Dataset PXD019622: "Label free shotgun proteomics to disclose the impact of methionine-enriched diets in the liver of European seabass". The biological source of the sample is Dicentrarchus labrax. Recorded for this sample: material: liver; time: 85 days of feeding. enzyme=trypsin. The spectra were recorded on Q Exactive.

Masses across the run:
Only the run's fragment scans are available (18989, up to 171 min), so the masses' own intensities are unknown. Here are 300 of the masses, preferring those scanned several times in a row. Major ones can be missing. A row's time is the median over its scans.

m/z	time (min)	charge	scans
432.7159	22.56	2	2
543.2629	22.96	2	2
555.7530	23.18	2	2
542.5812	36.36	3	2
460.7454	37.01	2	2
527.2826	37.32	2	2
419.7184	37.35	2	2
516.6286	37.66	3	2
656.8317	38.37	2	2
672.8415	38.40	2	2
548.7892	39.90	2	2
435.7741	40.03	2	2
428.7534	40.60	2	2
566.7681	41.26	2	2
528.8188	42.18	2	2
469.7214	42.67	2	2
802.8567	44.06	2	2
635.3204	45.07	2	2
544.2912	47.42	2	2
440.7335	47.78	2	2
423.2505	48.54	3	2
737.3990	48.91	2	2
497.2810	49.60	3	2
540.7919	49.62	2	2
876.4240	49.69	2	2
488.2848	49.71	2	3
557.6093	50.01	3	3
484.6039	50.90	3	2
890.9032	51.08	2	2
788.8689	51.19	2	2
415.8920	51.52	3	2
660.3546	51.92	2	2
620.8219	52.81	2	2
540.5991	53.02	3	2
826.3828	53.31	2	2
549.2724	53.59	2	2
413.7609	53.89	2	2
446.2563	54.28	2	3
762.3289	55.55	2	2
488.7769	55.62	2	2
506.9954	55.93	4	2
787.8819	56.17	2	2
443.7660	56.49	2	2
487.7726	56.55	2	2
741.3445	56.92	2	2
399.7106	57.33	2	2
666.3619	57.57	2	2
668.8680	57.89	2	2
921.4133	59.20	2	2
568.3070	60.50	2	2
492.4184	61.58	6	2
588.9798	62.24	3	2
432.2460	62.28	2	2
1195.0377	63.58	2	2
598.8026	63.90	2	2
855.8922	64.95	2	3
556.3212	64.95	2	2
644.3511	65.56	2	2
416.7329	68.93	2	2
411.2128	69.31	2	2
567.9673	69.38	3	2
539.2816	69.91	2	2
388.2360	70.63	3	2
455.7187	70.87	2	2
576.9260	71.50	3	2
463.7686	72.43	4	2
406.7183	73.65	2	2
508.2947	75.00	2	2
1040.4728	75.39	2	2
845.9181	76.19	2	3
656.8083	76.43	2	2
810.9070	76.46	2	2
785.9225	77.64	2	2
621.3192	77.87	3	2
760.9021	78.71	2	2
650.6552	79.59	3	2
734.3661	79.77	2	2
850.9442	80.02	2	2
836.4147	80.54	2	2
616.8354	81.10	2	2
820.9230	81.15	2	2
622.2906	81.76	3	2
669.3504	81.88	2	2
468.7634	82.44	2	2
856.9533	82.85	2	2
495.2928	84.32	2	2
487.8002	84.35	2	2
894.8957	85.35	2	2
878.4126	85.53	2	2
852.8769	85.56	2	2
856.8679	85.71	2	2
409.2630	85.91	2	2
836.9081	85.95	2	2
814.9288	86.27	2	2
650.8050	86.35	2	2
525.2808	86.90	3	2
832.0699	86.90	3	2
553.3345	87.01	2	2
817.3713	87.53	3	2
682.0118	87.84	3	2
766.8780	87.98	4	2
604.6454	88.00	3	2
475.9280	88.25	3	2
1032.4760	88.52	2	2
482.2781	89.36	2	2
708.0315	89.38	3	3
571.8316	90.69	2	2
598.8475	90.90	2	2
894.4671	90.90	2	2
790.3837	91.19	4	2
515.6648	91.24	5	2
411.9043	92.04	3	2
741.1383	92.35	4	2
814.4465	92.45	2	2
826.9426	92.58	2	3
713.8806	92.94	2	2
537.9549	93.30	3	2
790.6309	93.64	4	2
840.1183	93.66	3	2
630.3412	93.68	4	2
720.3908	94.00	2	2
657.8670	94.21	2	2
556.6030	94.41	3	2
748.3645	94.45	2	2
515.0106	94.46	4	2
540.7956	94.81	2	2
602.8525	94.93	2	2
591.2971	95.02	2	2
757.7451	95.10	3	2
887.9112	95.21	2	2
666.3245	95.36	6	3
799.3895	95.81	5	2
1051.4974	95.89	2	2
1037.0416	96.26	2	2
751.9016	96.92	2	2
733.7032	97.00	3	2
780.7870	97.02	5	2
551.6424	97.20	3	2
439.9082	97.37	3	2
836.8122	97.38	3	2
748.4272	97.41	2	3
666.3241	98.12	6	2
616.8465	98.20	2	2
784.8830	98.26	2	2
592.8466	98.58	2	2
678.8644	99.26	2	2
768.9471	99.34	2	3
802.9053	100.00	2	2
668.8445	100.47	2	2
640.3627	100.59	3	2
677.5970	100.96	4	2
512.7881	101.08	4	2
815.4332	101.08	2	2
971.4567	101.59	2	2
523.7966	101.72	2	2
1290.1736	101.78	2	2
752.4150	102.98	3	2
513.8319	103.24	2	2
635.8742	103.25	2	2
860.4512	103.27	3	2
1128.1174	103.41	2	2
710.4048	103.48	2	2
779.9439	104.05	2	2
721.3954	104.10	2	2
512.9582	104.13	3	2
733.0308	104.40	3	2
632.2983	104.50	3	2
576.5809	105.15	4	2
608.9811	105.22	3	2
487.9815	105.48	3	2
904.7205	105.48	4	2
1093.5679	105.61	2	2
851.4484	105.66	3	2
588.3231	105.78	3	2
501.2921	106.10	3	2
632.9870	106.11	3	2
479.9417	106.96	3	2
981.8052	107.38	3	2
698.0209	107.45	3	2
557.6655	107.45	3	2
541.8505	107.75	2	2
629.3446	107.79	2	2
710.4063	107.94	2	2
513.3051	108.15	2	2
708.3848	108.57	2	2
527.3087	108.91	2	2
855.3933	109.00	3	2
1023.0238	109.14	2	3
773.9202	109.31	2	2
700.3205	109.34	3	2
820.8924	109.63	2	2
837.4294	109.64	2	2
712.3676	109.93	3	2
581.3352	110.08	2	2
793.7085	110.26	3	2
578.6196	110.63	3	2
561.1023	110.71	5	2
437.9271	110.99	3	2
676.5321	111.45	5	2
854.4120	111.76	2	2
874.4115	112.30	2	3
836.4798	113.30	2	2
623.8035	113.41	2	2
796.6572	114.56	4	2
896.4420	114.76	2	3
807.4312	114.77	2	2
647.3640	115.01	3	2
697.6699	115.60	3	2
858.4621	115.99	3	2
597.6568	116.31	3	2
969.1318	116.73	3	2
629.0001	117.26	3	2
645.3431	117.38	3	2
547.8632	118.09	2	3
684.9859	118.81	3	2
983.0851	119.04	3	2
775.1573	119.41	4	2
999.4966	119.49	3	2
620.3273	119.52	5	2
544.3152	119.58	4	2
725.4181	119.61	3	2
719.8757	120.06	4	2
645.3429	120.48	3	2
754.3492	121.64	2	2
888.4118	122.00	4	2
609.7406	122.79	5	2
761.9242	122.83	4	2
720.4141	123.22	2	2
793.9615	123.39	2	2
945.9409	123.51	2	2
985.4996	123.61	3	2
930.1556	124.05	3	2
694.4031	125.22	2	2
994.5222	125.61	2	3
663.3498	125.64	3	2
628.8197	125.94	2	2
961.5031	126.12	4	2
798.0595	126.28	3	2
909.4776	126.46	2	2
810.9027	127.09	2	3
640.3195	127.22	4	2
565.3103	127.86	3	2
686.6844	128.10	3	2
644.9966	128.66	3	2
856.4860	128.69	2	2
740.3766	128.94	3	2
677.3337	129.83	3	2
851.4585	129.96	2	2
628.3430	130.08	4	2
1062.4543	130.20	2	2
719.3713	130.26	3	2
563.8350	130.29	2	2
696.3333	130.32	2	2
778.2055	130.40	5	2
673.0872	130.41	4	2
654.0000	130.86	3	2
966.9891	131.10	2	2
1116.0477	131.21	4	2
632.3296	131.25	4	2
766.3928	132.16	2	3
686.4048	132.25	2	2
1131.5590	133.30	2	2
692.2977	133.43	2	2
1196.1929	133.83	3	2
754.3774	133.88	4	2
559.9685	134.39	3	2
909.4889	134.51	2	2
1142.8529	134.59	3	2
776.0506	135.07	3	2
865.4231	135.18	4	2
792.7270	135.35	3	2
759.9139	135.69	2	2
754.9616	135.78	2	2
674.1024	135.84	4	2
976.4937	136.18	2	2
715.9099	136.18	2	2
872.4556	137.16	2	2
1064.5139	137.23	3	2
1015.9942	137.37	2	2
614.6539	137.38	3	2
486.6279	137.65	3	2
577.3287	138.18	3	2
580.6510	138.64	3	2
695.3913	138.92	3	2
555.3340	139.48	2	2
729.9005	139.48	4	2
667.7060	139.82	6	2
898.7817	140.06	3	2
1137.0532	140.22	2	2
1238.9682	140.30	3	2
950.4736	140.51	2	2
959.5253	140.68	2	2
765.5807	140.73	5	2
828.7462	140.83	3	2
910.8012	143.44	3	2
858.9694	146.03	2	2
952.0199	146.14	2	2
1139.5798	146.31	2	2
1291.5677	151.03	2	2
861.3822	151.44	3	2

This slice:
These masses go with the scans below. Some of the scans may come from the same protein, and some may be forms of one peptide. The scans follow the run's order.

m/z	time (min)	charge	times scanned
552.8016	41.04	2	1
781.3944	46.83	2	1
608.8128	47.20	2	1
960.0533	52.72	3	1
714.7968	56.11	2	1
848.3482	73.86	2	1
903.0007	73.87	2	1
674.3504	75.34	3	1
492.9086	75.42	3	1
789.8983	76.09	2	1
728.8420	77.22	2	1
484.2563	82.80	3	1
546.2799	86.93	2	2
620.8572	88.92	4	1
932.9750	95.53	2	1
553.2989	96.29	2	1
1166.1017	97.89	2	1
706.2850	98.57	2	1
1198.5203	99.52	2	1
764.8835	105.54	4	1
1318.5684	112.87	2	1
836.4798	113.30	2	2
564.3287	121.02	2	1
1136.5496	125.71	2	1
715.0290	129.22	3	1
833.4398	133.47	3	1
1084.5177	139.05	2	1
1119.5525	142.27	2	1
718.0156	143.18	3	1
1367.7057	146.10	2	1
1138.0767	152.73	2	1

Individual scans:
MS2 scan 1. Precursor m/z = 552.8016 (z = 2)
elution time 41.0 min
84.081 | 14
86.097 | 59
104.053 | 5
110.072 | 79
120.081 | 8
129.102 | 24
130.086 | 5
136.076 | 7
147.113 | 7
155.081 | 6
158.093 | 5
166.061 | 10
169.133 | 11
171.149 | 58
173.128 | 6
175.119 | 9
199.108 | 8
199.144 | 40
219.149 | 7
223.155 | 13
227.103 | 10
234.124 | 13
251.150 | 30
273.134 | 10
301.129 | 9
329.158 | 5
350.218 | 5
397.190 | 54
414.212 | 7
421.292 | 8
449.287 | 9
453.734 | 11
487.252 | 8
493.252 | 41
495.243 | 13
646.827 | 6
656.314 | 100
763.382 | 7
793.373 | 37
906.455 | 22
Candidates:
* VVLHYFNGR [high, 99%]
Annotated peaks: 656.314 [y5] | 110.072 [imm H] | 86.097 [imm L/I] | 171.149 [a2] | 397.190 [y6++] | 493.252 [y4] | 199.144 [b2] | 793.373 [y6] | 251.150 [int. LH] | 906.455 [y7] | 223.155 [int. LH-CO] | 453.734 [y7++] | 273.134 [int. HY-CO] | 301.129 [int. HY] | 175.119 [y1] | 449.287 [b4] | 421.292 [a4] | 120.081 [imm F] | 136.076 [imm Y] | 414.212 [int. LHY] | 158.093 [y1-NH3] | 350.218 [int. VLH] | 329.158 [y3-NH3]

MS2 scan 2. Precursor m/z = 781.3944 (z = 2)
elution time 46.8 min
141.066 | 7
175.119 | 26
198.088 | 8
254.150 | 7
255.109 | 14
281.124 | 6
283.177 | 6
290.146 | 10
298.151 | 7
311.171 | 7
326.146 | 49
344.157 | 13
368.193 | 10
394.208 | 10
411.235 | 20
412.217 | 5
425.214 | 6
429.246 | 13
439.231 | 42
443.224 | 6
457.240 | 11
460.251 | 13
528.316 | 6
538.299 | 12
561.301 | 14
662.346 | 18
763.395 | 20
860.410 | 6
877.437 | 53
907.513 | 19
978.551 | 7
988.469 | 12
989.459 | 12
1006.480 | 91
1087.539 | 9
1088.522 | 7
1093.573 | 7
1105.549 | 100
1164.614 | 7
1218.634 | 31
Candidates:
* AGGGTIVENTTTGIDR [high, 99%]
Annotated peaks: 1105.549 [y10] | 1006.480 [y9] | 877.437 [y8] | 326.146 [b5-H2O] | 1218.634 [y11] | 175.119 [y1] | 763.395 [y7] | 662.346 [y6] | 561.301 [y5] | 344.157 [b5] | 429.246 [a6] | 460.251 [y4] | 989.459 [y9-NH3] | 538.299 [b7-H2O] | 988.469 [y9-H2O] | 457.240 [b6] | 290.146 [y2] | 1087.539 [y10-H2O] | 1088.522 [y10-NH3] | 860.410 [y8-NH3] | 443.224 [y4-NH3]

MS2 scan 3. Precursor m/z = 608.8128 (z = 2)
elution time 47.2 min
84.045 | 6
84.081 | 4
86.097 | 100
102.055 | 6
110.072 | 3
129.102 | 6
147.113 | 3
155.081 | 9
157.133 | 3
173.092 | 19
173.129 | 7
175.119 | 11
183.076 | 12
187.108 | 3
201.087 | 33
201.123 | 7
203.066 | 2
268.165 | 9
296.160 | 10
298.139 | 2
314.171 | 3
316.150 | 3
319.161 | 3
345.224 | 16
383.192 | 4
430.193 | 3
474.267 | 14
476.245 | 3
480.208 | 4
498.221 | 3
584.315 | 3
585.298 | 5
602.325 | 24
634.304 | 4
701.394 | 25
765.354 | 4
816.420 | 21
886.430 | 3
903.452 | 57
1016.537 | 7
Candidates:
* EAISDVQEGIR [high, 99%]
Annotated peaks: 86.097 [imm L/I] | 903.452 [y8] | 201.087 [b2] | 701.394 [y6] | 602.325 [y5] | 816.420 [y7] | 173.092 [a2] | 345.224 [y3] | 474.267 [y4] | 183.076 [b2-H2O] | 175.119 [y1] | 296.160 [b3-H2O] | 1016.537 [y9] | 201.123 [int. IS] | 173.129 [int. IS-CO] | 84.045 [imm E-H2O] | 102.055 [a1] | 585.298 [y5-NH3] | 383.192 [b4-H2O] | 498.221 [b5-H2O] | 316.150 [int. ISD] | 314.171 [b3] | 584.315 [y5-H2O] | 430.193 [int. SDVQ] | 886.430 [y8-NH3] | 203.066 [int. SD] | 298.139 [int. ISD-H2O]

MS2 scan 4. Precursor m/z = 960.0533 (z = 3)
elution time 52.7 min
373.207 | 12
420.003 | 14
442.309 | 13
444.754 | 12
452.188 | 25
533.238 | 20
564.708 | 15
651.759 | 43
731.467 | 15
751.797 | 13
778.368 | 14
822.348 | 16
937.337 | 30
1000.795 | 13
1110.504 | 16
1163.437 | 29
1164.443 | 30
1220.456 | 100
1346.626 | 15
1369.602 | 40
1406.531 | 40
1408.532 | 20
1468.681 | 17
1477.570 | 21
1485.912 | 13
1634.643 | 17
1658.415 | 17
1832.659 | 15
Candidates:
* HRVDAC[Carbamidomethyl]C[Carbamidomethyl]C[Carbamidomethyl]SVGVAWGPEC[Carbamidomethyl]DEC[Carbamidomethyl]PEK [fairly high, 90%]
Annotated peaks: 1220.456 [y10] | 651.759 [b11++] | 1406.531 [y11] | 1164.443 [y9 13C] | 937.337 [y7] | 1163.437 [y9] | 1477.570 [y12] | 533.238 [y4] | 564.708 [b9-H2O++] | 373.207 [y3]

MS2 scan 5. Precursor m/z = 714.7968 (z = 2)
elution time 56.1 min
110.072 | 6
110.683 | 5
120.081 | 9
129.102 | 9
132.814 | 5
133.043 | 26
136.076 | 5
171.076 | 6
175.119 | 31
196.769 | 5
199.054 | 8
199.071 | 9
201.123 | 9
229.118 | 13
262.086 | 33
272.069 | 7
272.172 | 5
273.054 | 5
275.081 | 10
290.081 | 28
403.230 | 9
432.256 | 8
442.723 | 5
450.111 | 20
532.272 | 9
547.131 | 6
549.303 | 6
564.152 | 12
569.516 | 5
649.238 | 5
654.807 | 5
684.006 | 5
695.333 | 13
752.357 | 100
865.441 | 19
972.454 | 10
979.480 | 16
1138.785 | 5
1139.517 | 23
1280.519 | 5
Candidates:
* C[Carbamidomethyl]EC[Carbamidomethyl]NIGYELDR [high, 99%]
Annotated peaks: 752.357 [y6] | 262.086 [a2] | 175.119 [y1] | 290.081 [b2] | 133.043 [a1] | 1139.517 [y9] | 450.111 [b3] | 865.441 [y7] | 979.480 [y8] | 229.118 [int. LD] | 695.333 [y5] | 564.152 [b4] | 275.081 [int. C[Carbamidomethyl]N] | 532.272 [y4] | 403.230 [y3] | 201.123 [int. LD-CO] | 272.069 [b2-H2O] | 547.131 [b4-NH3] | 136.076 [imm Y]

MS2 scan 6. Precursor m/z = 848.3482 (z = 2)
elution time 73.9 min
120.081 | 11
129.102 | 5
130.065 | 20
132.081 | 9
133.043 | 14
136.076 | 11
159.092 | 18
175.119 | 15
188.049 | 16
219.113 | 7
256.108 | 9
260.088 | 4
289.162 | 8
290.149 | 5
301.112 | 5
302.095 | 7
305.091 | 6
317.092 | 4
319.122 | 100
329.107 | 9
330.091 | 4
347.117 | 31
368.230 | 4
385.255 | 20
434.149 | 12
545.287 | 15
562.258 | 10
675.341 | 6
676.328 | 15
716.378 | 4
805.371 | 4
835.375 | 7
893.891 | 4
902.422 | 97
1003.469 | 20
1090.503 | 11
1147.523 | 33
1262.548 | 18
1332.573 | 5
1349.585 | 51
Candidates:
* C[Carbamidomethyl]WSDGSTPEMC[Carbamidomethyl]PIR [high, 99%]
Annotated peaks: 319.122 [a2] | 902.422 [y7] | 1349.585 [y12] | 1147.523 [y10] | 347.117 [b2] | 385.255 [y3] | 1003.469 [y8] | 1262.548 [y11] | 159.092 [imm W] | 676.328 [y5] | 175.119 [y1] | 545.287 [y4] | 133.043 [a1] | 434.149 [b3] | 1090.503 [y9] | 329.107 [b2-H2O] | 805.371 [y6] | 368.230 [y3-NH3] | 260.088 [int. SDG]

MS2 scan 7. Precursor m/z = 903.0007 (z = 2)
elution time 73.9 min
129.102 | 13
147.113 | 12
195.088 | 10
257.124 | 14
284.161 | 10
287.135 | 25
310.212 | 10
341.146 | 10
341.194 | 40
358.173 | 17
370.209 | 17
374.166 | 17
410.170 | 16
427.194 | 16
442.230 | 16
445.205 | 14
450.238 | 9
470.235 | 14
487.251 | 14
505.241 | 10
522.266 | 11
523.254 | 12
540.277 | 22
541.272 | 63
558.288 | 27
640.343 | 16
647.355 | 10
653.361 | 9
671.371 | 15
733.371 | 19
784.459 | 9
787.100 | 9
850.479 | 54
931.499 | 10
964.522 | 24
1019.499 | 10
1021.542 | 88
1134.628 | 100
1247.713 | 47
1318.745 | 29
Candidates:
* LSTNAAILGNPLVAEHGK [high, 99%]
Annotated peaks: 1134.628 [y11] | 1021.542 [y10] | 541.272 [y5] | 850.479 [y8] | 1247.713 [y12] | 341.194 [y3] | 1318.745 [y13] | 558.288 [b6] | 287.135 [int. TNA] | 964.522 [y9] | 540.277 [b6-H2O] | 370.209 [int. NAAI] | 374.166 [int. STNA] | 358.173 [int. TNAA] | 640.343 [y6] | 671.371 [b7] | 257.124 [int. NAA] | 470.235 [y4] | 487.251 [b5] | 129.102 [y1-H2O] | 147.113 [y1] | 310.212 [int. PLV] | 647.355 [int. PLVAEH] | 195.088 [int. HG] | 284.161 [b3-H2O] | 653.361 [b7-H2O] | 784.459 [b8]

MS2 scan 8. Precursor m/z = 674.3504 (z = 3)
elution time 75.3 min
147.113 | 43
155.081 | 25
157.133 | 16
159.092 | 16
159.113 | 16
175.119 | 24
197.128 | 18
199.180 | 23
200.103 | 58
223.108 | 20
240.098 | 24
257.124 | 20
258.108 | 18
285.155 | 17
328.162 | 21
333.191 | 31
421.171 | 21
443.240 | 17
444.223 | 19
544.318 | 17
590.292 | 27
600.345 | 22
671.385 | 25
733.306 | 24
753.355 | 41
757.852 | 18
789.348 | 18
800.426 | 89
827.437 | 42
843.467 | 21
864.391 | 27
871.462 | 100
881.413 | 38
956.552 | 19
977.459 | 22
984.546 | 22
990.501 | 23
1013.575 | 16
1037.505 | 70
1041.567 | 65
Candidates:
* RTIQTAEALGVQYEQWK [high, 99%]
Annotated peaks: 871.462 [b8] | 800.426 [b7] | 1037.505 [y8] | 1041.567 [b10] | 147.113 [y1] | 753.355 [y5] | 881.413 [y6] | 333.191 [y2] | 864.391 [y6-NH3] | 590.292 [y4] | 671.385 [b6] | 240.098 [int. EQ-H2O] | 984.546 [b9] | 600.345 [b5] | 421.171 [int. QYE] | 843.467 [a8] | 956.552 [a9] | 444.223 [y3-NH3] | 258.108 [int. EQ] | 443.240 [y3-H2O] | 285.155 [int. GVQ] | 159.092 [imm W] | 1013.575 [a10]

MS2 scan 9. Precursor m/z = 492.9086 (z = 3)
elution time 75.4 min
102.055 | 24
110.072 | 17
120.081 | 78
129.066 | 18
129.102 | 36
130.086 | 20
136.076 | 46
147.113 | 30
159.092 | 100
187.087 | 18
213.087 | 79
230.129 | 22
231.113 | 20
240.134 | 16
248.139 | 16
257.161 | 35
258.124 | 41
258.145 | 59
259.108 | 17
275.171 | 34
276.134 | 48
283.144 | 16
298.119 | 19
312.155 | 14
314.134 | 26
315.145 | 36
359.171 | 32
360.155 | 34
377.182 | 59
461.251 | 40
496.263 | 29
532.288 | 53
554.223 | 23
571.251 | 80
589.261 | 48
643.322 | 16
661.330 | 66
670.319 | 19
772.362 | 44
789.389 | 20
Candidates:
* QFTPDVQEAWQK [high, 99%]
Annotated peaks: 159.092 [imm W] | 571.251 [b5-H2O] | 213.087 [int. PD] | 120.081 [imm F] | 661.330 [y5] | 258.145 [y2-NH3] | 377.182 [b3] | 532.288 [y4] | 276.134 [b2] | 589.261 [b5] | 772.362 [y6-NH3] | 258.124 [b2-H2O] | 461.251 [y3] | 315.145 [int. WQ] | 129.102 [y1-H2O] | 257.161 [y2-H2O] | 360.155 [b3-NH3] | 275.171 [y2] | 359.171 [b3-H2O] | 147.113 [y1] | 314.134 [int. TPD] | 102.055 [imm E] | 130.086 [y1-NH3] | 789.389 [y6] | 670.319 [b6-H2O] | 259.108 [b2-NH3] | 248.139 [a2] | 643.322 [y5-H2O] | 312.155 [int. PDV]

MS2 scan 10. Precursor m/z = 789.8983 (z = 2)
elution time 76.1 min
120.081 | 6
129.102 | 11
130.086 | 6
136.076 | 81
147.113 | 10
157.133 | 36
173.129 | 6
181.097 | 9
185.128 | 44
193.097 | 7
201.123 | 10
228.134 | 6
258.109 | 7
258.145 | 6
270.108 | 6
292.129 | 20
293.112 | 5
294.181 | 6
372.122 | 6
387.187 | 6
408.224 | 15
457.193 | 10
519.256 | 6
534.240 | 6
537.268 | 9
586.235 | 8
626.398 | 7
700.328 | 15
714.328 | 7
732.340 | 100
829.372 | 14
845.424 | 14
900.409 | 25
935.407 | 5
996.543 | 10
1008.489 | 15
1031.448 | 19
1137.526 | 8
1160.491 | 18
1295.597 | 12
Candidates:
* ALVGTEYIPTEEEK [high, 99%]
Annotated peaks: 732.340 [y6] | 136.076 [imm Y] | 185.128 [b2] | 157.133 [a2] | 1008.489 [y8] | 845.424 [y7] | 1295.597 [y11] | 129.102 [y1-H2O] | 147.113 [y1] | 457.193 [int. PTEE] | 586.235 [int. PTEEE] | 1137.526 [y9] | 714.328 [y6-H2O] | 130.086 [y1-NH3] | 258.145 [y2-H2O] | 387.187 [y3-H2O] | 534.240 [y4] | 293.112 [int. EY]
Further peaks fit a co-eluting peptide: AGYQEMAEYENFK, 2+, precursor 790.34. Ions: 292.129 [b3] | 294.181 [y2] | 408.224 [y3] | 537.268 [y4] | 700.328 [y5] | 829.372 [y6] | 900.409 [y7] | 1031.448 [y8] | 1160.491 [y9]

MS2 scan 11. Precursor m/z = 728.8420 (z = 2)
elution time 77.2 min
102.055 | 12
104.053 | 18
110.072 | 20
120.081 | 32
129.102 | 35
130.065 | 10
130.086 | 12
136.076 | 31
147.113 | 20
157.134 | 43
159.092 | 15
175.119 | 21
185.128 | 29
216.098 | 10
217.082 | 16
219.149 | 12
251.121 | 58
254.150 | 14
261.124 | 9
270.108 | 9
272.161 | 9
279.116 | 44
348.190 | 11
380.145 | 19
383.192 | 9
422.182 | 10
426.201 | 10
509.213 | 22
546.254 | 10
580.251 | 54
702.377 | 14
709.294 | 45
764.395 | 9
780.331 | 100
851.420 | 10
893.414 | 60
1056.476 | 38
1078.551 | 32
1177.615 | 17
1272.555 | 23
Candidates:
* ALSEYLAEASSC[Carbamidomethyl]R [high, 99%]
Annotated peaks: 780.331 [y7] | 893.414 [y8] | 580.251 [y5] | 709.294 [y6] | 157.134 [a2] | 1056.476 [y9] | 136.076 [imm Y] | 185.128 [b2] | 1272.555 [y11] | 509.213 [y4] | 175.119 [y1] | 380.145 [int. SEY] | 217.082 [int. SE] | 254.150 [b3-H2O] | 102.055 [imm E] | 348.190 [int. YLA] | 422.182 [y3] | 546.254 [b5-H2O] | 383.192 [b4-H2O] | 272.161 [b3]

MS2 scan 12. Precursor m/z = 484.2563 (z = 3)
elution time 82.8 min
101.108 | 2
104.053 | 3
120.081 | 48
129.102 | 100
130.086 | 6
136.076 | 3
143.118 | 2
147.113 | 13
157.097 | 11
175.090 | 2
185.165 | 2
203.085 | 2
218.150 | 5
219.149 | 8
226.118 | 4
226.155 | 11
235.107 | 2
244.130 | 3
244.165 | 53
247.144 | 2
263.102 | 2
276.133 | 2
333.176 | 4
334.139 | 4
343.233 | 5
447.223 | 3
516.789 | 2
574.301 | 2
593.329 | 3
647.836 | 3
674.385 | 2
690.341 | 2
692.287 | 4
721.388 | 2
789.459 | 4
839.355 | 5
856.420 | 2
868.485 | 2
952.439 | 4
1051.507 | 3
Candidates:
* GVFDDKGEFIVPK [high, 99%]
Annotated peaks: 129.102 [a2] | 244.165 [y2] | 120.081 [imm F] | 147.113 [y1] | 157.097 [b2] | 226.155 [y2-H2O] | 219.149 [int. VF-CO] | 130.086 [y1-NH3] | 343.233 [y3] | 334.139 [int. GEF] | 447.223 [int. GEFI] | 647.836 [y11++] | 244.130 [int. DK] | 101.108 [imm K] | 263.102 [int. FD] | 574.301 [y10++] | 235.107 [int. FD-CO] | 516.789 [y9++] | 247.144 [int. VF]

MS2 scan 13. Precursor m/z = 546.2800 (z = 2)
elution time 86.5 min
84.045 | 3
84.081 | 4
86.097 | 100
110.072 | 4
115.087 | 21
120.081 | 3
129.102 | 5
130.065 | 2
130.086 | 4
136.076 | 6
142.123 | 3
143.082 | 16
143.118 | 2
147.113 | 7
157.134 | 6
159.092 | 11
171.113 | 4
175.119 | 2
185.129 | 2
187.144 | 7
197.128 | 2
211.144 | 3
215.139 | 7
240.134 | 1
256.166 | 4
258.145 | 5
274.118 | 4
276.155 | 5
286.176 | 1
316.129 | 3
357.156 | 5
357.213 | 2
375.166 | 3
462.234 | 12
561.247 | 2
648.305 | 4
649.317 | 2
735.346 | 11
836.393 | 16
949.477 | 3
Candidates:
* AAITSWWEK [high, 99%]
Annotated peaks: 86.097 [imm L/I] | 115.087 [a2] | 143.082 [b2] | 836.393 [y6] | 462.234 [y3] | 735.346 [y5] | 159.092 [imm W] | 215.139 [int. IT] | 147.113 [y1] | 187.144 [int. IT-CO] | 157.134 [int. AI-CO] | 357.156 [int. TSW-H2O] | 258.145 [y2-H2O] | 276.155 [y2] | 129.102 [y1-H2O] | 256.166 [b3] | 84.081 [imm K-NH3] | 130.086 [y1-NH3] | 274.118 [int. SW] | 375.166 [int. TSW] | 949.477 [y7] | 84.045 [imm E-H2O] | 316.129 [int. WE] | 185.129 [int. AI] | 197.128 [int. IT-H2O] | 357.213 [b4] | 561.247 [int. TSWW] | 286.176 [int. AIT]

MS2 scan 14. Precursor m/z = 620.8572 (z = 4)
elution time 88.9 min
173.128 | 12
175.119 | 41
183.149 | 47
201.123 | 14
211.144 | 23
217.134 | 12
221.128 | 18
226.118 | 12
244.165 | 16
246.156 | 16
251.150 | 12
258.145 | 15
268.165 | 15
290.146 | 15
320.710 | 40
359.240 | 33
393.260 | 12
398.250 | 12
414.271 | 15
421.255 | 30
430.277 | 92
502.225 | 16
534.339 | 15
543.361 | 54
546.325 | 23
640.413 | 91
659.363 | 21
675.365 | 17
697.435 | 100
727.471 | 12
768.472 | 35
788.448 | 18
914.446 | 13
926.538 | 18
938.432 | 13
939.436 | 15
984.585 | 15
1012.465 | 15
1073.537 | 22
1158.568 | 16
Candidates:
* LGIHISLSHEKEPLGTAGPLALAR [fairly high, 90%]
Annotated peaks: 697.435 [y7] | 430.277 [y4] | 640.413 [y6] | 543.361 [y5] | 183.149 [int. PL-CO] | 175.119 [y1] | 320.710 [y6++] | 768.472 [y8] | 359.240 [y3] | 421.255 [b4] | 211.144 [int. PL] | 926.538 [y10] | 246.156 [y2] | 258.145 [int. EK] | 268.165 [int. PLG] | 534.339 [b5] | 201.123 [int. IS] | 393.260 [a4] | 251.150 [int. IH] | 173.128 [int. IS-CO] | 226.118 [int. AGP]

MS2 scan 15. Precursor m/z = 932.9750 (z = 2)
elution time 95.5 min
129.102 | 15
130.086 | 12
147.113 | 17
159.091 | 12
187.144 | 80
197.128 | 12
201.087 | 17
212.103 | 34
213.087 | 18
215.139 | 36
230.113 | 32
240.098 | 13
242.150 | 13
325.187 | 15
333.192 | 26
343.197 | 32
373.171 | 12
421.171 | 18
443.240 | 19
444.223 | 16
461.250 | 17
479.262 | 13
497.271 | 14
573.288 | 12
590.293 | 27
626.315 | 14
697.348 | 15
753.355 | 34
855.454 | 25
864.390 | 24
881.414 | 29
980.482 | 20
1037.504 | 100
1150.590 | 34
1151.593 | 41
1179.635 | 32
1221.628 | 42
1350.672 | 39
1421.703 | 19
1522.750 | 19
Compared with scan 8, the neutral mass is about 156.09 Da lighter. The peaks in common include that scan's y1, y2, y4, y5, y6 and y8.
Candidates:
* TIQTAEALGVQYEQWK [high, 99%]
Annotated peaks: 1037.504 [y8] | 187.144 [a2] | 1221.628 [y10] | 1151.593 [y9 13C] | 1350.672 [y11] | 215.139 [b2] | 1150.590 [y9] | 753.355 [y5] | 212.103 [int. QT-H2O] | 230.113 [int. QT] | 343.197 [b3] | 881.414 [y6] | 590.293 [y4] | 333.192 [y2] | 864.390 [y6-NH3] | 980.482 [y7] | 1522.750 [y13] | 1421.703 [y12] | 443.240 [y3-H2O] | 421.171 [int. QYE] | 461.250 [y3] | 201.087 [int. AE] | 147.113 [y1] | 444.223 [y3-NH3] | 697.348 [b7-H2O] | 129.102 [y1-H2O] | 325.187 [b3-H2O] | 626.315 [b6-H2O] | 497.271 [b5-H2O] | 242.150 [int. IQ] | 159.091 [imm W] | 130.086 [y1-NH3] | 197.128 [b2-H2O] | 373.171 [int. TAEA]

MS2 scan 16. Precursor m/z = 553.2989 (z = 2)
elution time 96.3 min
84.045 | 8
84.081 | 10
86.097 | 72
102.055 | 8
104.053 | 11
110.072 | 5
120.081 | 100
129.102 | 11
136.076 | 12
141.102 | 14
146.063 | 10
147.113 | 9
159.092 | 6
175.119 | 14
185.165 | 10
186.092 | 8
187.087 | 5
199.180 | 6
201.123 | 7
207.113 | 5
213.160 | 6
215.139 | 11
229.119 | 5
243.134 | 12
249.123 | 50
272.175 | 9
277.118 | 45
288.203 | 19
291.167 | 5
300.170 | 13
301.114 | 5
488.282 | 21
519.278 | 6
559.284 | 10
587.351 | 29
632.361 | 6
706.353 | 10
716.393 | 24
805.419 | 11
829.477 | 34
Candidates:
* FELEVAELR [high, 99%]
Annotated peaks: 120.081 [imm F] | 86.097 [imm L/I] | 249.123 [a2] | 277.118 [b2] | 829.477 [y7] | 587.351 [y5] | 716.393 [y6] | 488.282 [y4] | 288.203 [y2] | 175.119 [y1] | 243.134 [int. EL] | 215.139 [int. EL-CO] | 102.055 [imm E] | 84.045 [imm E-H2O] | 201.123 [int. EV-CO] | 229.119 [int. EV]

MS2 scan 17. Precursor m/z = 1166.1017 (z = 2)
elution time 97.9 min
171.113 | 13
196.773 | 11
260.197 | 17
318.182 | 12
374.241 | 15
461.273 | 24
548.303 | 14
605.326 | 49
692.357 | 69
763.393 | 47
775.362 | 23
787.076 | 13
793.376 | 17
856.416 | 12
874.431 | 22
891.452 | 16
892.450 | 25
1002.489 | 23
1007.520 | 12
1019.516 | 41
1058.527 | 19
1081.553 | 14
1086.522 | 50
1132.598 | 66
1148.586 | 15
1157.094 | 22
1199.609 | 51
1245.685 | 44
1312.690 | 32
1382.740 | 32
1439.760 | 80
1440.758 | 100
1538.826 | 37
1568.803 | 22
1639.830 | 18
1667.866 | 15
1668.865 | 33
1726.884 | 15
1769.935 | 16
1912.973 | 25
Candidates:
* VAFTGSTEVGHLIQQASGSSNLK [high, 99%]
Annotated peaks: 1440.758 [b14] | 1439.760 [y14] | 692.357 [y7] | 1132.598 [y11] | 1199.609 [b12] | 1086.522 [b11] | 605.326 [y6] | 763.393 [y8] | 1245.685 [y12] | 1019.516 [y10] | 1538.826 [y15] | 1312.690 [b13] | 1382.740 [y13] | 892.450 [b9] | 1912.973 [y19] | 461.273 [y4] | 775.362 [b8-H2O] | 1002.489 [y10-NH3] | 1157.094 [parent-H2O++] | 874.431 [b9-H2O] | 1568.803 [b15] | 1058.527 [a11] | 1639.830 [b16] | 793.376 [b8] | 260.197 [y2] | 891.452 [y9] | 374.241 [y3] | 1726.884 [b17] | 1667.866 [y16] | 548.303 [y5] | 171.113 [b2] | 318.182 [b3] | 1007.520 [y20++]

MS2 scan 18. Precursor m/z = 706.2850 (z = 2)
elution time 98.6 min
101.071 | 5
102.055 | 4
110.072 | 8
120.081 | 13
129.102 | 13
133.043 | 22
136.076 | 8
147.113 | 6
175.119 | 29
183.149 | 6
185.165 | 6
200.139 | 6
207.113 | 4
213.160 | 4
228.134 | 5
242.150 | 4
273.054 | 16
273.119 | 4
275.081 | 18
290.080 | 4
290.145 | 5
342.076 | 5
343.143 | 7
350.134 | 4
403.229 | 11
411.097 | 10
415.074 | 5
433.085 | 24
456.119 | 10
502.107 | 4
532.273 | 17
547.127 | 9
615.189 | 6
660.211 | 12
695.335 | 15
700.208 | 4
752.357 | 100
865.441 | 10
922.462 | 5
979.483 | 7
Compared with scan 5, the neutral mass is about 17.02 Da lighter. Recurring here: that scan's y1, y3, y4, y5, y6, y7 and y8. Shifted by that mass: scan 5's b2 to 273.054, b3 to 433.085, b4 to 547.127.
Candidates:
* C[Pyro-carbamidomethyl]EC[Carbamidomethyl]NIGYELDR [medium, 75%]
* anything else [very low, 25%]
Annotated peaks: 752.357 [y6] | 175.119 [y1] | 433.085 [b3] | 133.043 [imm C(cam)] | 275.081 [int. C[Carbamidomethyl]N] | 532.273 [y4] | 273.054 [b2] | 695.335 [y5] | 660.211 [b5] | 403.229 [y3] | 865.441 [y7] | 547.127 [b4] | 136.076 [imm Y] | 979.483 [y8] | 200.139 [int. NI-CO] | 228.134 [int. NI] | 415.074 [b3-H2O] | 290.145 [y2] | 102.055 [imm E] | 290.080 [int. EC[Carbamidomethyl]] | 350.134 [int. GYE] | 273.119 [y2-NH3] | 700.208 [b6-NH3]

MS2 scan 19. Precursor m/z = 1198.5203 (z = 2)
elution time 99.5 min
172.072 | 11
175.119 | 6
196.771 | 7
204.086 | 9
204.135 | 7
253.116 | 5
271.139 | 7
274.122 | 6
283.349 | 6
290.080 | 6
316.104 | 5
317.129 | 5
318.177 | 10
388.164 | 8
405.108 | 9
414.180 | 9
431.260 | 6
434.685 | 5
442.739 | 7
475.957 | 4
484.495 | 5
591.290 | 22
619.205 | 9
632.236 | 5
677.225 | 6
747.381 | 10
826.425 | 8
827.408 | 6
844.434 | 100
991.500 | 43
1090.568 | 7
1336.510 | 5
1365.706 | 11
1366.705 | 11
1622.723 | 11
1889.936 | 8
Candidates:
* GNVC[Carbamidomethyl]EDVDEC[Carbamidomethyl]QVFPGVC[Carbamidomethyl]INGK [high, 99%]
Annotated peaks: 844.434 [y8] | 991.500 [y9] | 591.290 [y5] | 172.072 [b2] | 1622.723 [y14] | 318.177 [y3] | 747.381 [y7] | 414.180 [int. PGVC[Carbamidomethyl]] | 405.108 [int. C[Carbamidomethyl]ED] | 388.164 [int. C[Carbamidomethyl]QV] | 1090.568 [y10] | 271.139 [b3] | 204.135 [y2] | 274.122 [int. C[Carbamidomethyl]I] | 827.408 [y8-NH3] | 290.080 [int. C[Carbamidomethyl]E] | 431.260 [y4] | 317.129 [int. GVC[Carbamidomethyl]]

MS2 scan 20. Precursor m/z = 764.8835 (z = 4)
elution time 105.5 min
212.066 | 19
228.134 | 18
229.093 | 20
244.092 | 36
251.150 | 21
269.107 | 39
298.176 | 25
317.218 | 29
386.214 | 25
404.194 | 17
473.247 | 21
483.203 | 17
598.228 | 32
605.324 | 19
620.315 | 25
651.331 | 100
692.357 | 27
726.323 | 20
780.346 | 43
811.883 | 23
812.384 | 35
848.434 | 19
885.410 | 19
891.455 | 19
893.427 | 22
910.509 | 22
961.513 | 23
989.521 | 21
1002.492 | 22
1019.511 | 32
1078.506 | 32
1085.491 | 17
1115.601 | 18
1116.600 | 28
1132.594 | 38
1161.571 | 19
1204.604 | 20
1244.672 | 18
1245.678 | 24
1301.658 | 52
Against scan 17, the neutral mass is about 725.32 Da heavier. Shared peaks include that scan's y6, y7, y9, y10, y11 and y12.
Candidates:
* HMDVDKVAFTGSTEVGHLIQQASGSSNLK [fairly high, 90%]
Annotated peaks: 269.107 [b2] | 1132.594 [y11] | 1019.511 [y10] | 598.228 [b5] | 692.357 [y7] | 1245.678 [y12] | 1002.492 [y10-NH3] | 726.323 [b6] | 891.455 [y9] | 605.324 [y6] | 404.194 [b7-H2O++] | 483.203 [b4]

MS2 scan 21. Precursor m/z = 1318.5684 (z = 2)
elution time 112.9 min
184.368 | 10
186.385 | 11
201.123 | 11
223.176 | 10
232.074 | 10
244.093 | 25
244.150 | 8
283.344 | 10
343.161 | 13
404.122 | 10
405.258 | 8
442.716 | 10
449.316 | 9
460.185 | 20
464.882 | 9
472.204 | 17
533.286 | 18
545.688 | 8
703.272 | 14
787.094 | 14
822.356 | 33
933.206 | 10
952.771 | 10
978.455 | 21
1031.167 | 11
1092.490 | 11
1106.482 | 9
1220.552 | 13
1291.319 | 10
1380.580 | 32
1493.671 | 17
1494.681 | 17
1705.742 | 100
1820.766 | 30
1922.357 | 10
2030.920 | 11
Candidates:
* DINEC[Carbamidomethyl]ALDPDIC[Carbamidomethyl]QNGVC[Carbamidomethyl]ENMLR [high, 99%]
Annotated peaks: 1705.742 [y14] | 822.356 [y6] | 1380.580 [y11] | 1820.766 [y15] | 244.093 [int. NE] | 978.455 [y8] | 460.185 [int. C[Carbamidomethyl]ALD] | 533.286 [y4] | 472.204 [b4] | 1494.681 [y12 13C] | 1493.671 [y12] | 703.272 [b6] | 343.161 [b3] | 1220.552 [y10] | 1092.490 [y9] | 201.123 [a2] | 404.122 [int. NEC[Carbamidomethyl]] | 232.074 [int. C[Carbamidomethyl]A]

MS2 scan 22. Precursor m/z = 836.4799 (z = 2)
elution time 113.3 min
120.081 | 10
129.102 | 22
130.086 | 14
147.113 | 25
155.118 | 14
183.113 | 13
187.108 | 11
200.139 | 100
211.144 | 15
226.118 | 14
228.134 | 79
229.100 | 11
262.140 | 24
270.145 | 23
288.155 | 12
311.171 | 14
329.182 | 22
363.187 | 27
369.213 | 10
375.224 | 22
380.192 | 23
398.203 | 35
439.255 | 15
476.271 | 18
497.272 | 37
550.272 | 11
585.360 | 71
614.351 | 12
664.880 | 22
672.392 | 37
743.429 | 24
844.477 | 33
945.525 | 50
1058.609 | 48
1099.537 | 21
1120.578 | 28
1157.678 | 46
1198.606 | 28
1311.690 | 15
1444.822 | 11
Candidates:
* NITSVVLTTASPIIDK [high, 99%]
Annotated peaks: 200.139 [a2] | 228.134 [b2] | 585.360 [y5] | 945.525 [y9] | 1058.609 [y10] | 1157.678 [y11] | 672.392 [y6] | 497.272 [b5-H2O] | 398.203 [b4-H2O] | 844.477 [y8] | 147.113 [y1] | 743.429 [y7] | 262.140 [y2] | 270.145 [int. TSV-H2O] | 375.224 [y3] | 129.102 [y1-H2O] | 329.182 [b3] | 211.144 [int. PI] | 439.255 [int. PIID] | 130.086 [y1-NH3] | 311.171 [b3-H2O] | 288.155 [int. TSV] | 614.351 [b6] | 1444.822 [y14] | 187.108 [int. SV] | 369.213 [int. ASPI]

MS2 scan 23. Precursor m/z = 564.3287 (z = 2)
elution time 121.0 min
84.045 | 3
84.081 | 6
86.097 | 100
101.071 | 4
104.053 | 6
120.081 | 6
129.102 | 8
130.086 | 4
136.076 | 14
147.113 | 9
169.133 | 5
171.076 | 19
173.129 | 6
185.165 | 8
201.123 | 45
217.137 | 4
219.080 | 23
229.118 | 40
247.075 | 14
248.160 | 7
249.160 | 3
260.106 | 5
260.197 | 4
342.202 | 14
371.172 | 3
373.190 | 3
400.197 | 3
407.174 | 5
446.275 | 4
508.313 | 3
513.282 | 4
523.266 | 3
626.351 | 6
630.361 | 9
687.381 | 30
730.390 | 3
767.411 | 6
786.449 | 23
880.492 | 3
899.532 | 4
Candidates:
* DLIVGPSWLK [high, 99%]
Annotated peaks: 86.097 [imm L/I] | 201.123 [a2] | 229.118 [b2] | 687.381 [y6] | 786.449 [y7] | 342.202 [b3] | 147.113 [y1] | 630.361 [y5] | 129.102 [y1-H2O] | 84.081 [imm K-NH3] | 446.275 [y3] | 899.532 [y8] | 130.086 [y1-NH3] | 260.197 [y2] | 371.172 [int. PSW]

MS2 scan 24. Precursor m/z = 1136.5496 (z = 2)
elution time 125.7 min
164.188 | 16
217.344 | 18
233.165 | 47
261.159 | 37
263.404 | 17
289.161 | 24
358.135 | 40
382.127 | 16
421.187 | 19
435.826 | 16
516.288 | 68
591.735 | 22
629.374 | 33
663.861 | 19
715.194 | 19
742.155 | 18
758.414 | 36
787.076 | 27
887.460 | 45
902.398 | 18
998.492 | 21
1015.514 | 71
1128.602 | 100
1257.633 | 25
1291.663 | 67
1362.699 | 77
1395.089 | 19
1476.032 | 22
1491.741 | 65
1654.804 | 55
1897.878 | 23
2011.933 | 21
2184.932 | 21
Candidates:
* FINDQYEAYLQEEININR [high, 99%]
Annotated peaks: 1128.602 [y9] | 1362.699 [y11] | 1015.514 [y8] | 516.288 [y4] | 1291.663 [y10] | 1491.741 [y12] | 1654.804 [y13] | 233.165 [a2] | 887.460 [y7] | 358.135 [int. NDQ] | 261.159 [b2] | 758.414 [y6] | 629.374 [y5] | 289.161 [y2] | 1897.878 [y15] | 2011.933 [y16] | 998.492 [y8-NH3]

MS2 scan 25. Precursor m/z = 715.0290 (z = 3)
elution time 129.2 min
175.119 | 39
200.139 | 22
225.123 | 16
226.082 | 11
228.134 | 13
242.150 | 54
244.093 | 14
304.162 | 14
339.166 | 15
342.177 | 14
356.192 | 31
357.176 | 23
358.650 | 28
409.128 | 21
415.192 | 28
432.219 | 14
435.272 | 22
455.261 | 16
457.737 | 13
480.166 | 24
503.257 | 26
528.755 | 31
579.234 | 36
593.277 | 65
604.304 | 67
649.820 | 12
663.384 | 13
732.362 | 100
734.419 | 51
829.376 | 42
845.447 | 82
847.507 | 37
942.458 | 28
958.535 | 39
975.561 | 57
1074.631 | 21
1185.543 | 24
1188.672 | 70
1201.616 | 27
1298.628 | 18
Candidates: unknown

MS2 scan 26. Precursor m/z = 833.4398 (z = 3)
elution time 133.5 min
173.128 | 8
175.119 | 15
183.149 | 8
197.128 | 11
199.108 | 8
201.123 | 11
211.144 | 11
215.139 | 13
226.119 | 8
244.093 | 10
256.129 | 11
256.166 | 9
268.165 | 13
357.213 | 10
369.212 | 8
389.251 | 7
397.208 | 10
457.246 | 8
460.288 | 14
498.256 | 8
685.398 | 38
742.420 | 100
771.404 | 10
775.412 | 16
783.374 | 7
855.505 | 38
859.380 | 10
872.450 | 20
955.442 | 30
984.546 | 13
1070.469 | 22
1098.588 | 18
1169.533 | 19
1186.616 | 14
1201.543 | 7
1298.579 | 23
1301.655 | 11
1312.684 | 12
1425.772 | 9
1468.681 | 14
Candidates:
* AAITSWWEKIDVNEIGPQALTR [high, 99%]
Annotated peaks: 742.420 [y7] | 855.505 [y8] | 685.398 [y6] | 1098.588 [y10] | 175.119 [y1] | 1186.616 [b10] | 460.288 [y4] | 268.165 [int. IGP] | 984.546 [y9] | 215.139 [int. IT] | 1312.684 [y12] | 1301.655 [b11] | 197.128 [int. IT-H2O] | 357.213 [b4] | 244.093 [int. NE] | 397.208 [int. EIGP] | 256.166 [b3] | 1425.772 [y13] | 226.119 [int. PQ] | 389.251 [y3]
Further peaks fit a co-eluting peptide: AM[Oxidation]FHQLDINDLNSITTAAAYFK, 3+, precursor 834.08. Ions: 457.246 [y3] | 771.404 [y7] | 859.380 [b7] | 872.450 [y8]

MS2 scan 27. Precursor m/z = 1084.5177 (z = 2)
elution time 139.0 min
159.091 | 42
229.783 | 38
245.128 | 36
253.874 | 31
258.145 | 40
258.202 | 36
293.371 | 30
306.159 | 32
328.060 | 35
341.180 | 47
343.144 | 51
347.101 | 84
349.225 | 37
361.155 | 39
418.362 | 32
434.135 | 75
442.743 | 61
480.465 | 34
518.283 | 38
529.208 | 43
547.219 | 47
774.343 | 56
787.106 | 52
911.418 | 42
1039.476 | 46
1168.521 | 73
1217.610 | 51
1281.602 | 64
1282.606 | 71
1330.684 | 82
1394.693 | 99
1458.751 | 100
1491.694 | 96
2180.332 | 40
Candidates:
* LSC[Carbamidomethyl]ADVQLLEC[Carbamidomethyl]TLM[Oxidation]LEEK [fairly high, 90%]
Annotated peaks: 1458.751 [y12-CH4SO] | 1394.693 [y11] | 347.101 [int. C[Carbamidomethyl]AD] | 1330.684 [y11-CH4SO] | 434.135 [int. SC[Carbamidomethyl]AD] | 1168.521 [y9] | 1282.606 [y10 13C] | 1281.602 [y10] | 774.343 [b7] | 1217.610 [y10-CH4SO] | 343.144 [b3-H2O] | 547.219 [b5] | 1039.476 [y8] | 529.208 [b5-H2O] | 258.145 [y2-H2O] | 361.155 [b3] | 518.283 [y4]

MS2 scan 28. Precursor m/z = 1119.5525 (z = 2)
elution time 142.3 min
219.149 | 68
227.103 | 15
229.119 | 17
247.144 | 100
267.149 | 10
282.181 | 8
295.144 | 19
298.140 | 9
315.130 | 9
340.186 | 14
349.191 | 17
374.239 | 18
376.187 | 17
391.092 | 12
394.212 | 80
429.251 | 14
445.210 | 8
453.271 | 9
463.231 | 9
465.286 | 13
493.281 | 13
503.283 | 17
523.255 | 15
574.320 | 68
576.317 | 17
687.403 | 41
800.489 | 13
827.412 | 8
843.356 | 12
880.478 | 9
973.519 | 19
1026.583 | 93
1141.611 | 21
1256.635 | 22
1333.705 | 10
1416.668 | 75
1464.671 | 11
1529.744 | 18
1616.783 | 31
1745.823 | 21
Candidates:
* VFFVESIC[Carbamidomethyl]DDPEIIAENIK [high, 99%]
Annotated peaks: 247.144 [b2] | 1026.583 [y9] | 394.212 [b3] | 1416.668 [y12] | 574.320 [y5] | 219.149 [a2] | 687.403 [y6] | 1616.783 [y14] | 1256.635 [y11] | 1141.611 [y10] | 1745.823 [y15] | 295.144 [int. FF] | 374.239 [y3] | 1529.744 [y13] | 229.119 [int. VE] | 376.187 [int. FVE] | 503.283 [y4] | 523.255 [int. FFVE] | 227.103 [int. PE] | 340.186 [int. PEI] | 800.489 [y7] | 493.281 [b4] | 465.286 [a4] | 391.092 [int. C[Carbamidomethyl]DD] | 267.149 [int. FF-CO] | 453.271 [int. PEII] | 315.130 [int. AEN]

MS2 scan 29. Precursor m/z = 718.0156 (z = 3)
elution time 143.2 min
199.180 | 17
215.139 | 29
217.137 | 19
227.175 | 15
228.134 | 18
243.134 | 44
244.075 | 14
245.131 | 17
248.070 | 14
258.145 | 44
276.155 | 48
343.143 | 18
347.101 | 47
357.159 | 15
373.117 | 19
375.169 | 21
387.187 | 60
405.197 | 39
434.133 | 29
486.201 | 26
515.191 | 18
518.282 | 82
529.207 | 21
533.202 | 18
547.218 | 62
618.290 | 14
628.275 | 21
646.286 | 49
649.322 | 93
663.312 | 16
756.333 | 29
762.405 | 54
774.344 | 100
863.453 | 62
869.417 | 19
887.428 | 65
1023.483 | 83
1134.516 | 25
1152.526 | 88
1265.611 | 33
Against scan 27, this peptide measures about 16.00 Da lighter. Recurring here: that scan's b5, b7 and y4. Shifted by that mass: that scan's y8 to 1023.483, y9 to 1152.526, y10 to 1265.611.
Candidates:
* LSC[Carbamidomethyl]ADVQLLEC[Carbamidomethyl]TLMLEEK [high, 99%]
Annotated peaks: 774.344 [b7] | 649.322 [y5] | 1152.526 [y9] | 1023.483 [y8] | 518.282 [y4] | 887.428 [b8] | 547.218 [b5] | 863.453 [y7] | 387.187 [y3-H2O] | 762.405 [y6] | 646.286 [b6] | 276.155 [y2] | 347.101 [int. C[Carbamidomethyl]AD] | 258.145 [y2-H2O] | 243.134 [int. LE] | 405.197 [y3] | 1265.611 [y10] | 756.333 [b7-H2O] | 215.139 [int. TL] | 434.133 [int. SC[Carbamidomethyl]AD] | 1134.516 [y9-H2O] | 529.207 [b5-H2O] | 628.275 [b6-H2O] | 375.169 [int. C[Carbamidomethyl]TL] | 217.137 [int. LM-CO] | 869.417 [b8-H2O] | 343.143 [b3-H2O] | 228.134 [int. VQ] | 245.131 [int. LM] | 199.180 [int. LL-CO] | 227.175 [int. LL] | 357.159 [int. C[Carbamidomethyl]TL-H2O] | 618.290 [a6] | 248.070 [int. SC[Carbamidomethyl]]

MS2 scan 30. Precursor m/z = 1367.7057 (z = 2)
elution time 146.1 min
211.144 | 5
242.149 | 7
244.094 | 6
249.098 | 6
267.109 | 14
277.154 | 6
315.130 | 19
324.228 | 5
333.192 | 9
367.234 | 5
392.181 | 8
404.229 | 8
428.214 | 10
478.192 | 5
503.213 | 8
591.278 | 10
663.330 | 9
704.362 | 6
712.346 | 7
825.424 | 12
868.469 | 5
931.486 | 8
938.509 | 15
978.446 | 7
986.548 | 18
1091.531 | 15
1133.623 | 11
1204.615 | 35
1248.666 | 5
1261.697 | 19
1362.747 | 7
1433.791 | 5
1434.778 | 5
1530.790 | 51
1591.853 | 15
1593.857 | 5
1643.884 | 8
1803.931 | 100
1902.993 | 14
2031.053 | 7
Candidates:
* HEPIGVC[Carbamidomethyl]GQIIPWNFPLLMQAWK [fairly high, 90%]
Annotated peaks: 1530.790 [y12] | 1204.615 [b11] | 986.548 [y8] | 1091.531 [b10] | 267.109 [b2] | 1133.623 [y9] | 333.192 [y2] | 663.330 [y5] | 1643.884 [y13] | 404.229 [y3] | 978.446 [b9] | 249.098 [b2-H2O] | 324.228 [int. IIP] | 367.234 [int. PIGV]

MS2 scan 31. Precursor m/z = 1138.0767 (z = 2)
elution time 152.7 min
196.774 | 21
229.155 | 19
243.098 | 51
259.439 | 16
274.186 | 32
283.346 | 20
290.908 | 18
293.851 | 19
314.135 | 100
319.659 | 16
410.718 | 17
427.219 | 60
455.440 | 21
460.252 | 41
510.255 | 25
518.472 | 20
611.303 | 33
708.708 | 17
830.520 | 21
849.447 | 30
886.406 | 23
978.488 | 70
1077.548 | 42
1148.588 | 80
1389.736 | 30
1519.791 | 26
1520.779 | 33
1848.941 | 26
Candidates:
* [Acetyl]-AEALTTQEQLAVEEFLGEVR [high, 99%]
Annotated peaks: 314.135 [b3] | 1148.588 [y10] | 978.488 [y8] | 427.219 [b4] | 243.098 [b2] | 1077.548 [y9] | 460.252 [y4] | 611.303 [b6-H2O] | 274.186 [y2] | 849.447 [y7] | 1389.736 [y12] | 1848.941 [y16] | 510.255 [b5-H2O] | 886.406 [b8]

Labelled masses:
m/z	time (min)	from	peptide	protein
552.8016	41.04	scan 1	VVLHYFNGR	gsta.1
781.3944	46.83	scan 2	AGGGTIVENTTTGIDR	N-acetyltaurine hydrolase (A0A8C4HB12)
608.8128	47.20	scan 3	EAISDVQEGIR	AK2
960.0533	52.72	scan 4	HRVDAC[Carbamidomethyl]C[Carbamidomethyl]C[Carbamidomethyl]SVGVAWGPEC[Carbamidomethyl]DEC[Carbamidomethyl]PEK	fbn1
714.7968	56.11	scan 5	C[Carbamidomethyl]EC[Carbamidomethyl]NIGYELDR	fbn1
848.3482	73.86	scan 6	C[Carbamidomethyl]WSDGSTPEMC[Carbamidomethyl]PIR	fbn1
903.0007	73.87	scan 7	LSTNAAILGNPLVAEHGK	Hemoglobin-beta (G5CUP5) (or a close relative)
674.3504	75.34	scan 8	RTIQTAEALGVQYEQWK	6-phosphofructo-2-kinase domain-containing protein (A0A8P4FVF3)
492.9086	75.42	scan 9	QFTPDVQEAWQK	Hemoglobin-beta (G5CUP5) (or a close relative)
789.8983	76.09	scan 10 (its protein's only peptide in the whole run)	ALVGTEYIPTEEEK	OCIA domain-containing protein 1 (A0A8P4GFD8) (rests on one peptide)
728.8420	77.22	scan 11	ALSEYLAEASSC[Carbamidomethyl]R	Complement component C8 beta chain (A0A8P4GIN7)
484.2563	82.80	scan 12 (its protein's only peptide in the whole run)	GVFDDKGEFIVPK	Phytanoyl-CoA dioxygenase domain-containing protein 1 (A0A8C4IE18) (rests on one peptide)
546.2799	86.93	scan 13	AAITSWWEK	Hemoglobin-beta (G5CUP5) (or a close relative)
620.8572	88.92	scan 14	LGIHISLSHEKEPLGTAGPLALAR	gmppb
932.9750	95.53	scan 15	TIQTAEALGVQYEQWK	6-phosphofructo-2-kinase domain-containing protein (A0A8P4FVF3)
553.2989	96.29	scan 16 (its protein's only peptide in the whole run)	FELEVAELR	rwdd1 (rests on one peptide)
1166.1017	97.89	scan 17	VAFTGSTEVGHLIQQASGSSNLK	aldehyde dehydrogenase (NAD(+)) (A0A8C4I7D7)
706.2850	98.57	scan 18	C[Pyro-carbamidomethyl]EC[Carbamidomethyl]NIGYELDR (uncertain)	fbn1, if the peptide is right
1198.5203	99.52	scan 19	GNVC[Carbamidomethyl]EDVDEC[Carbamidomethyl]QVFPGVC[Carbamidomethyl]INGK	fbn1
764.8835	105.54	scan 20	HMDVDKVAFTGSTEVGHLIQQASGSSNLK	aldehyde dehydrogenase (NAD(+)) (A0A8C4I7D7)
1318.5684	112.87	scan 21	DINEC[Carbamidomethyl]ALDPDIC[Carbamidomethyl]QNGVC[Carbamidomethyl]ENMLR	fbn1
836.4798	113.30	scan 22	NITSVVLTTASPIIDK	plin2
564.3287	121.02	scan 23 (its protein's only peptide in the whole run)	DLIVGPSWLK	mrpl51 (rests on one peptide)
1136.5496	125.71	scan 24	FINDQYEAYLQEEININR	Septin-type G domain-containing protein (A0A8C4DDS4)
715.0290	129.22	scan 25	no label	-
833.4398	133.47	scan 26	AAITSWWEKIDVNEIGPQALTR	Hemoglobin-beta (G5CUP5) (or a close relative)
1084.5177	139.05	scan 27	LSC[Carbamidomethyl]ADVQLLEC[Carbamidomethyl]TLM[Oxidation]LEEK	gsta.1
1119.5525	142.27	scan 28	VFFVESIC[Carbamidomethyl]DDPEIIAENIK	6-phosphofructo-2-kinase domain-containing protein (A0A8P4FVF3)
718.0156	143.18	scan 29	LSC[Carbamidomethyl]ADVQLLEC[Carbamidomethyl]TLMLEEK	gsta.1
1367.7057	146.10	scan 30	HEPIGVC[Carbamidomethyl]GQIIPWNFPLLMQAWK	aldehyde dehydrogenase (NAD(+)) (A0A8C4I7D7)
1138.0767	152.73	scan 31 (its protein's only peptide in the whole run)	[Acetyl]-AEALTTQEQLAVEEFLGEVR	ptpn9b (rests on one peptide)

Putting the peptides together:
- Scans 1, 27 and 29: 2 peptides of Glutathione S-transferase (gsta.1, A0A8C4DC55). These scans cover residues 5-13 and 149-166 of its 223 residues.
- Scans 4, 5, 6, 19 and 21: 5 peptides of Fibrillin-1 (fbn1, A0A8P4KN02). These scans cover residues 374-387, 761-782, 943-963, 1013-1036 and 1508-1518 of its 2914 residues. Scan 18 may belong here too.
- Scans 7, 9, 13 and 26: 4 peptides of Hemoglobin-beta (G5CUP5). These scans cover residues 10-31, 49-66 and 122-133 of its 139 residues.
- Scans 8, 15 and 28: 3 peptides of 6-phosphofructo-2-kinase domain-containing protein (LOC127377953, A0A8P4FVF3). These scans cover residues 153-171 and 307-323 of its 470 residues.
- Scans 17, 20 and 30: 3 peptides of aldehyde dehydrogenase (NAD(+)) (LOC127367446, A0A8C4I7D7). These scans cover residues 210-232 and 289-317 of its 554 residues.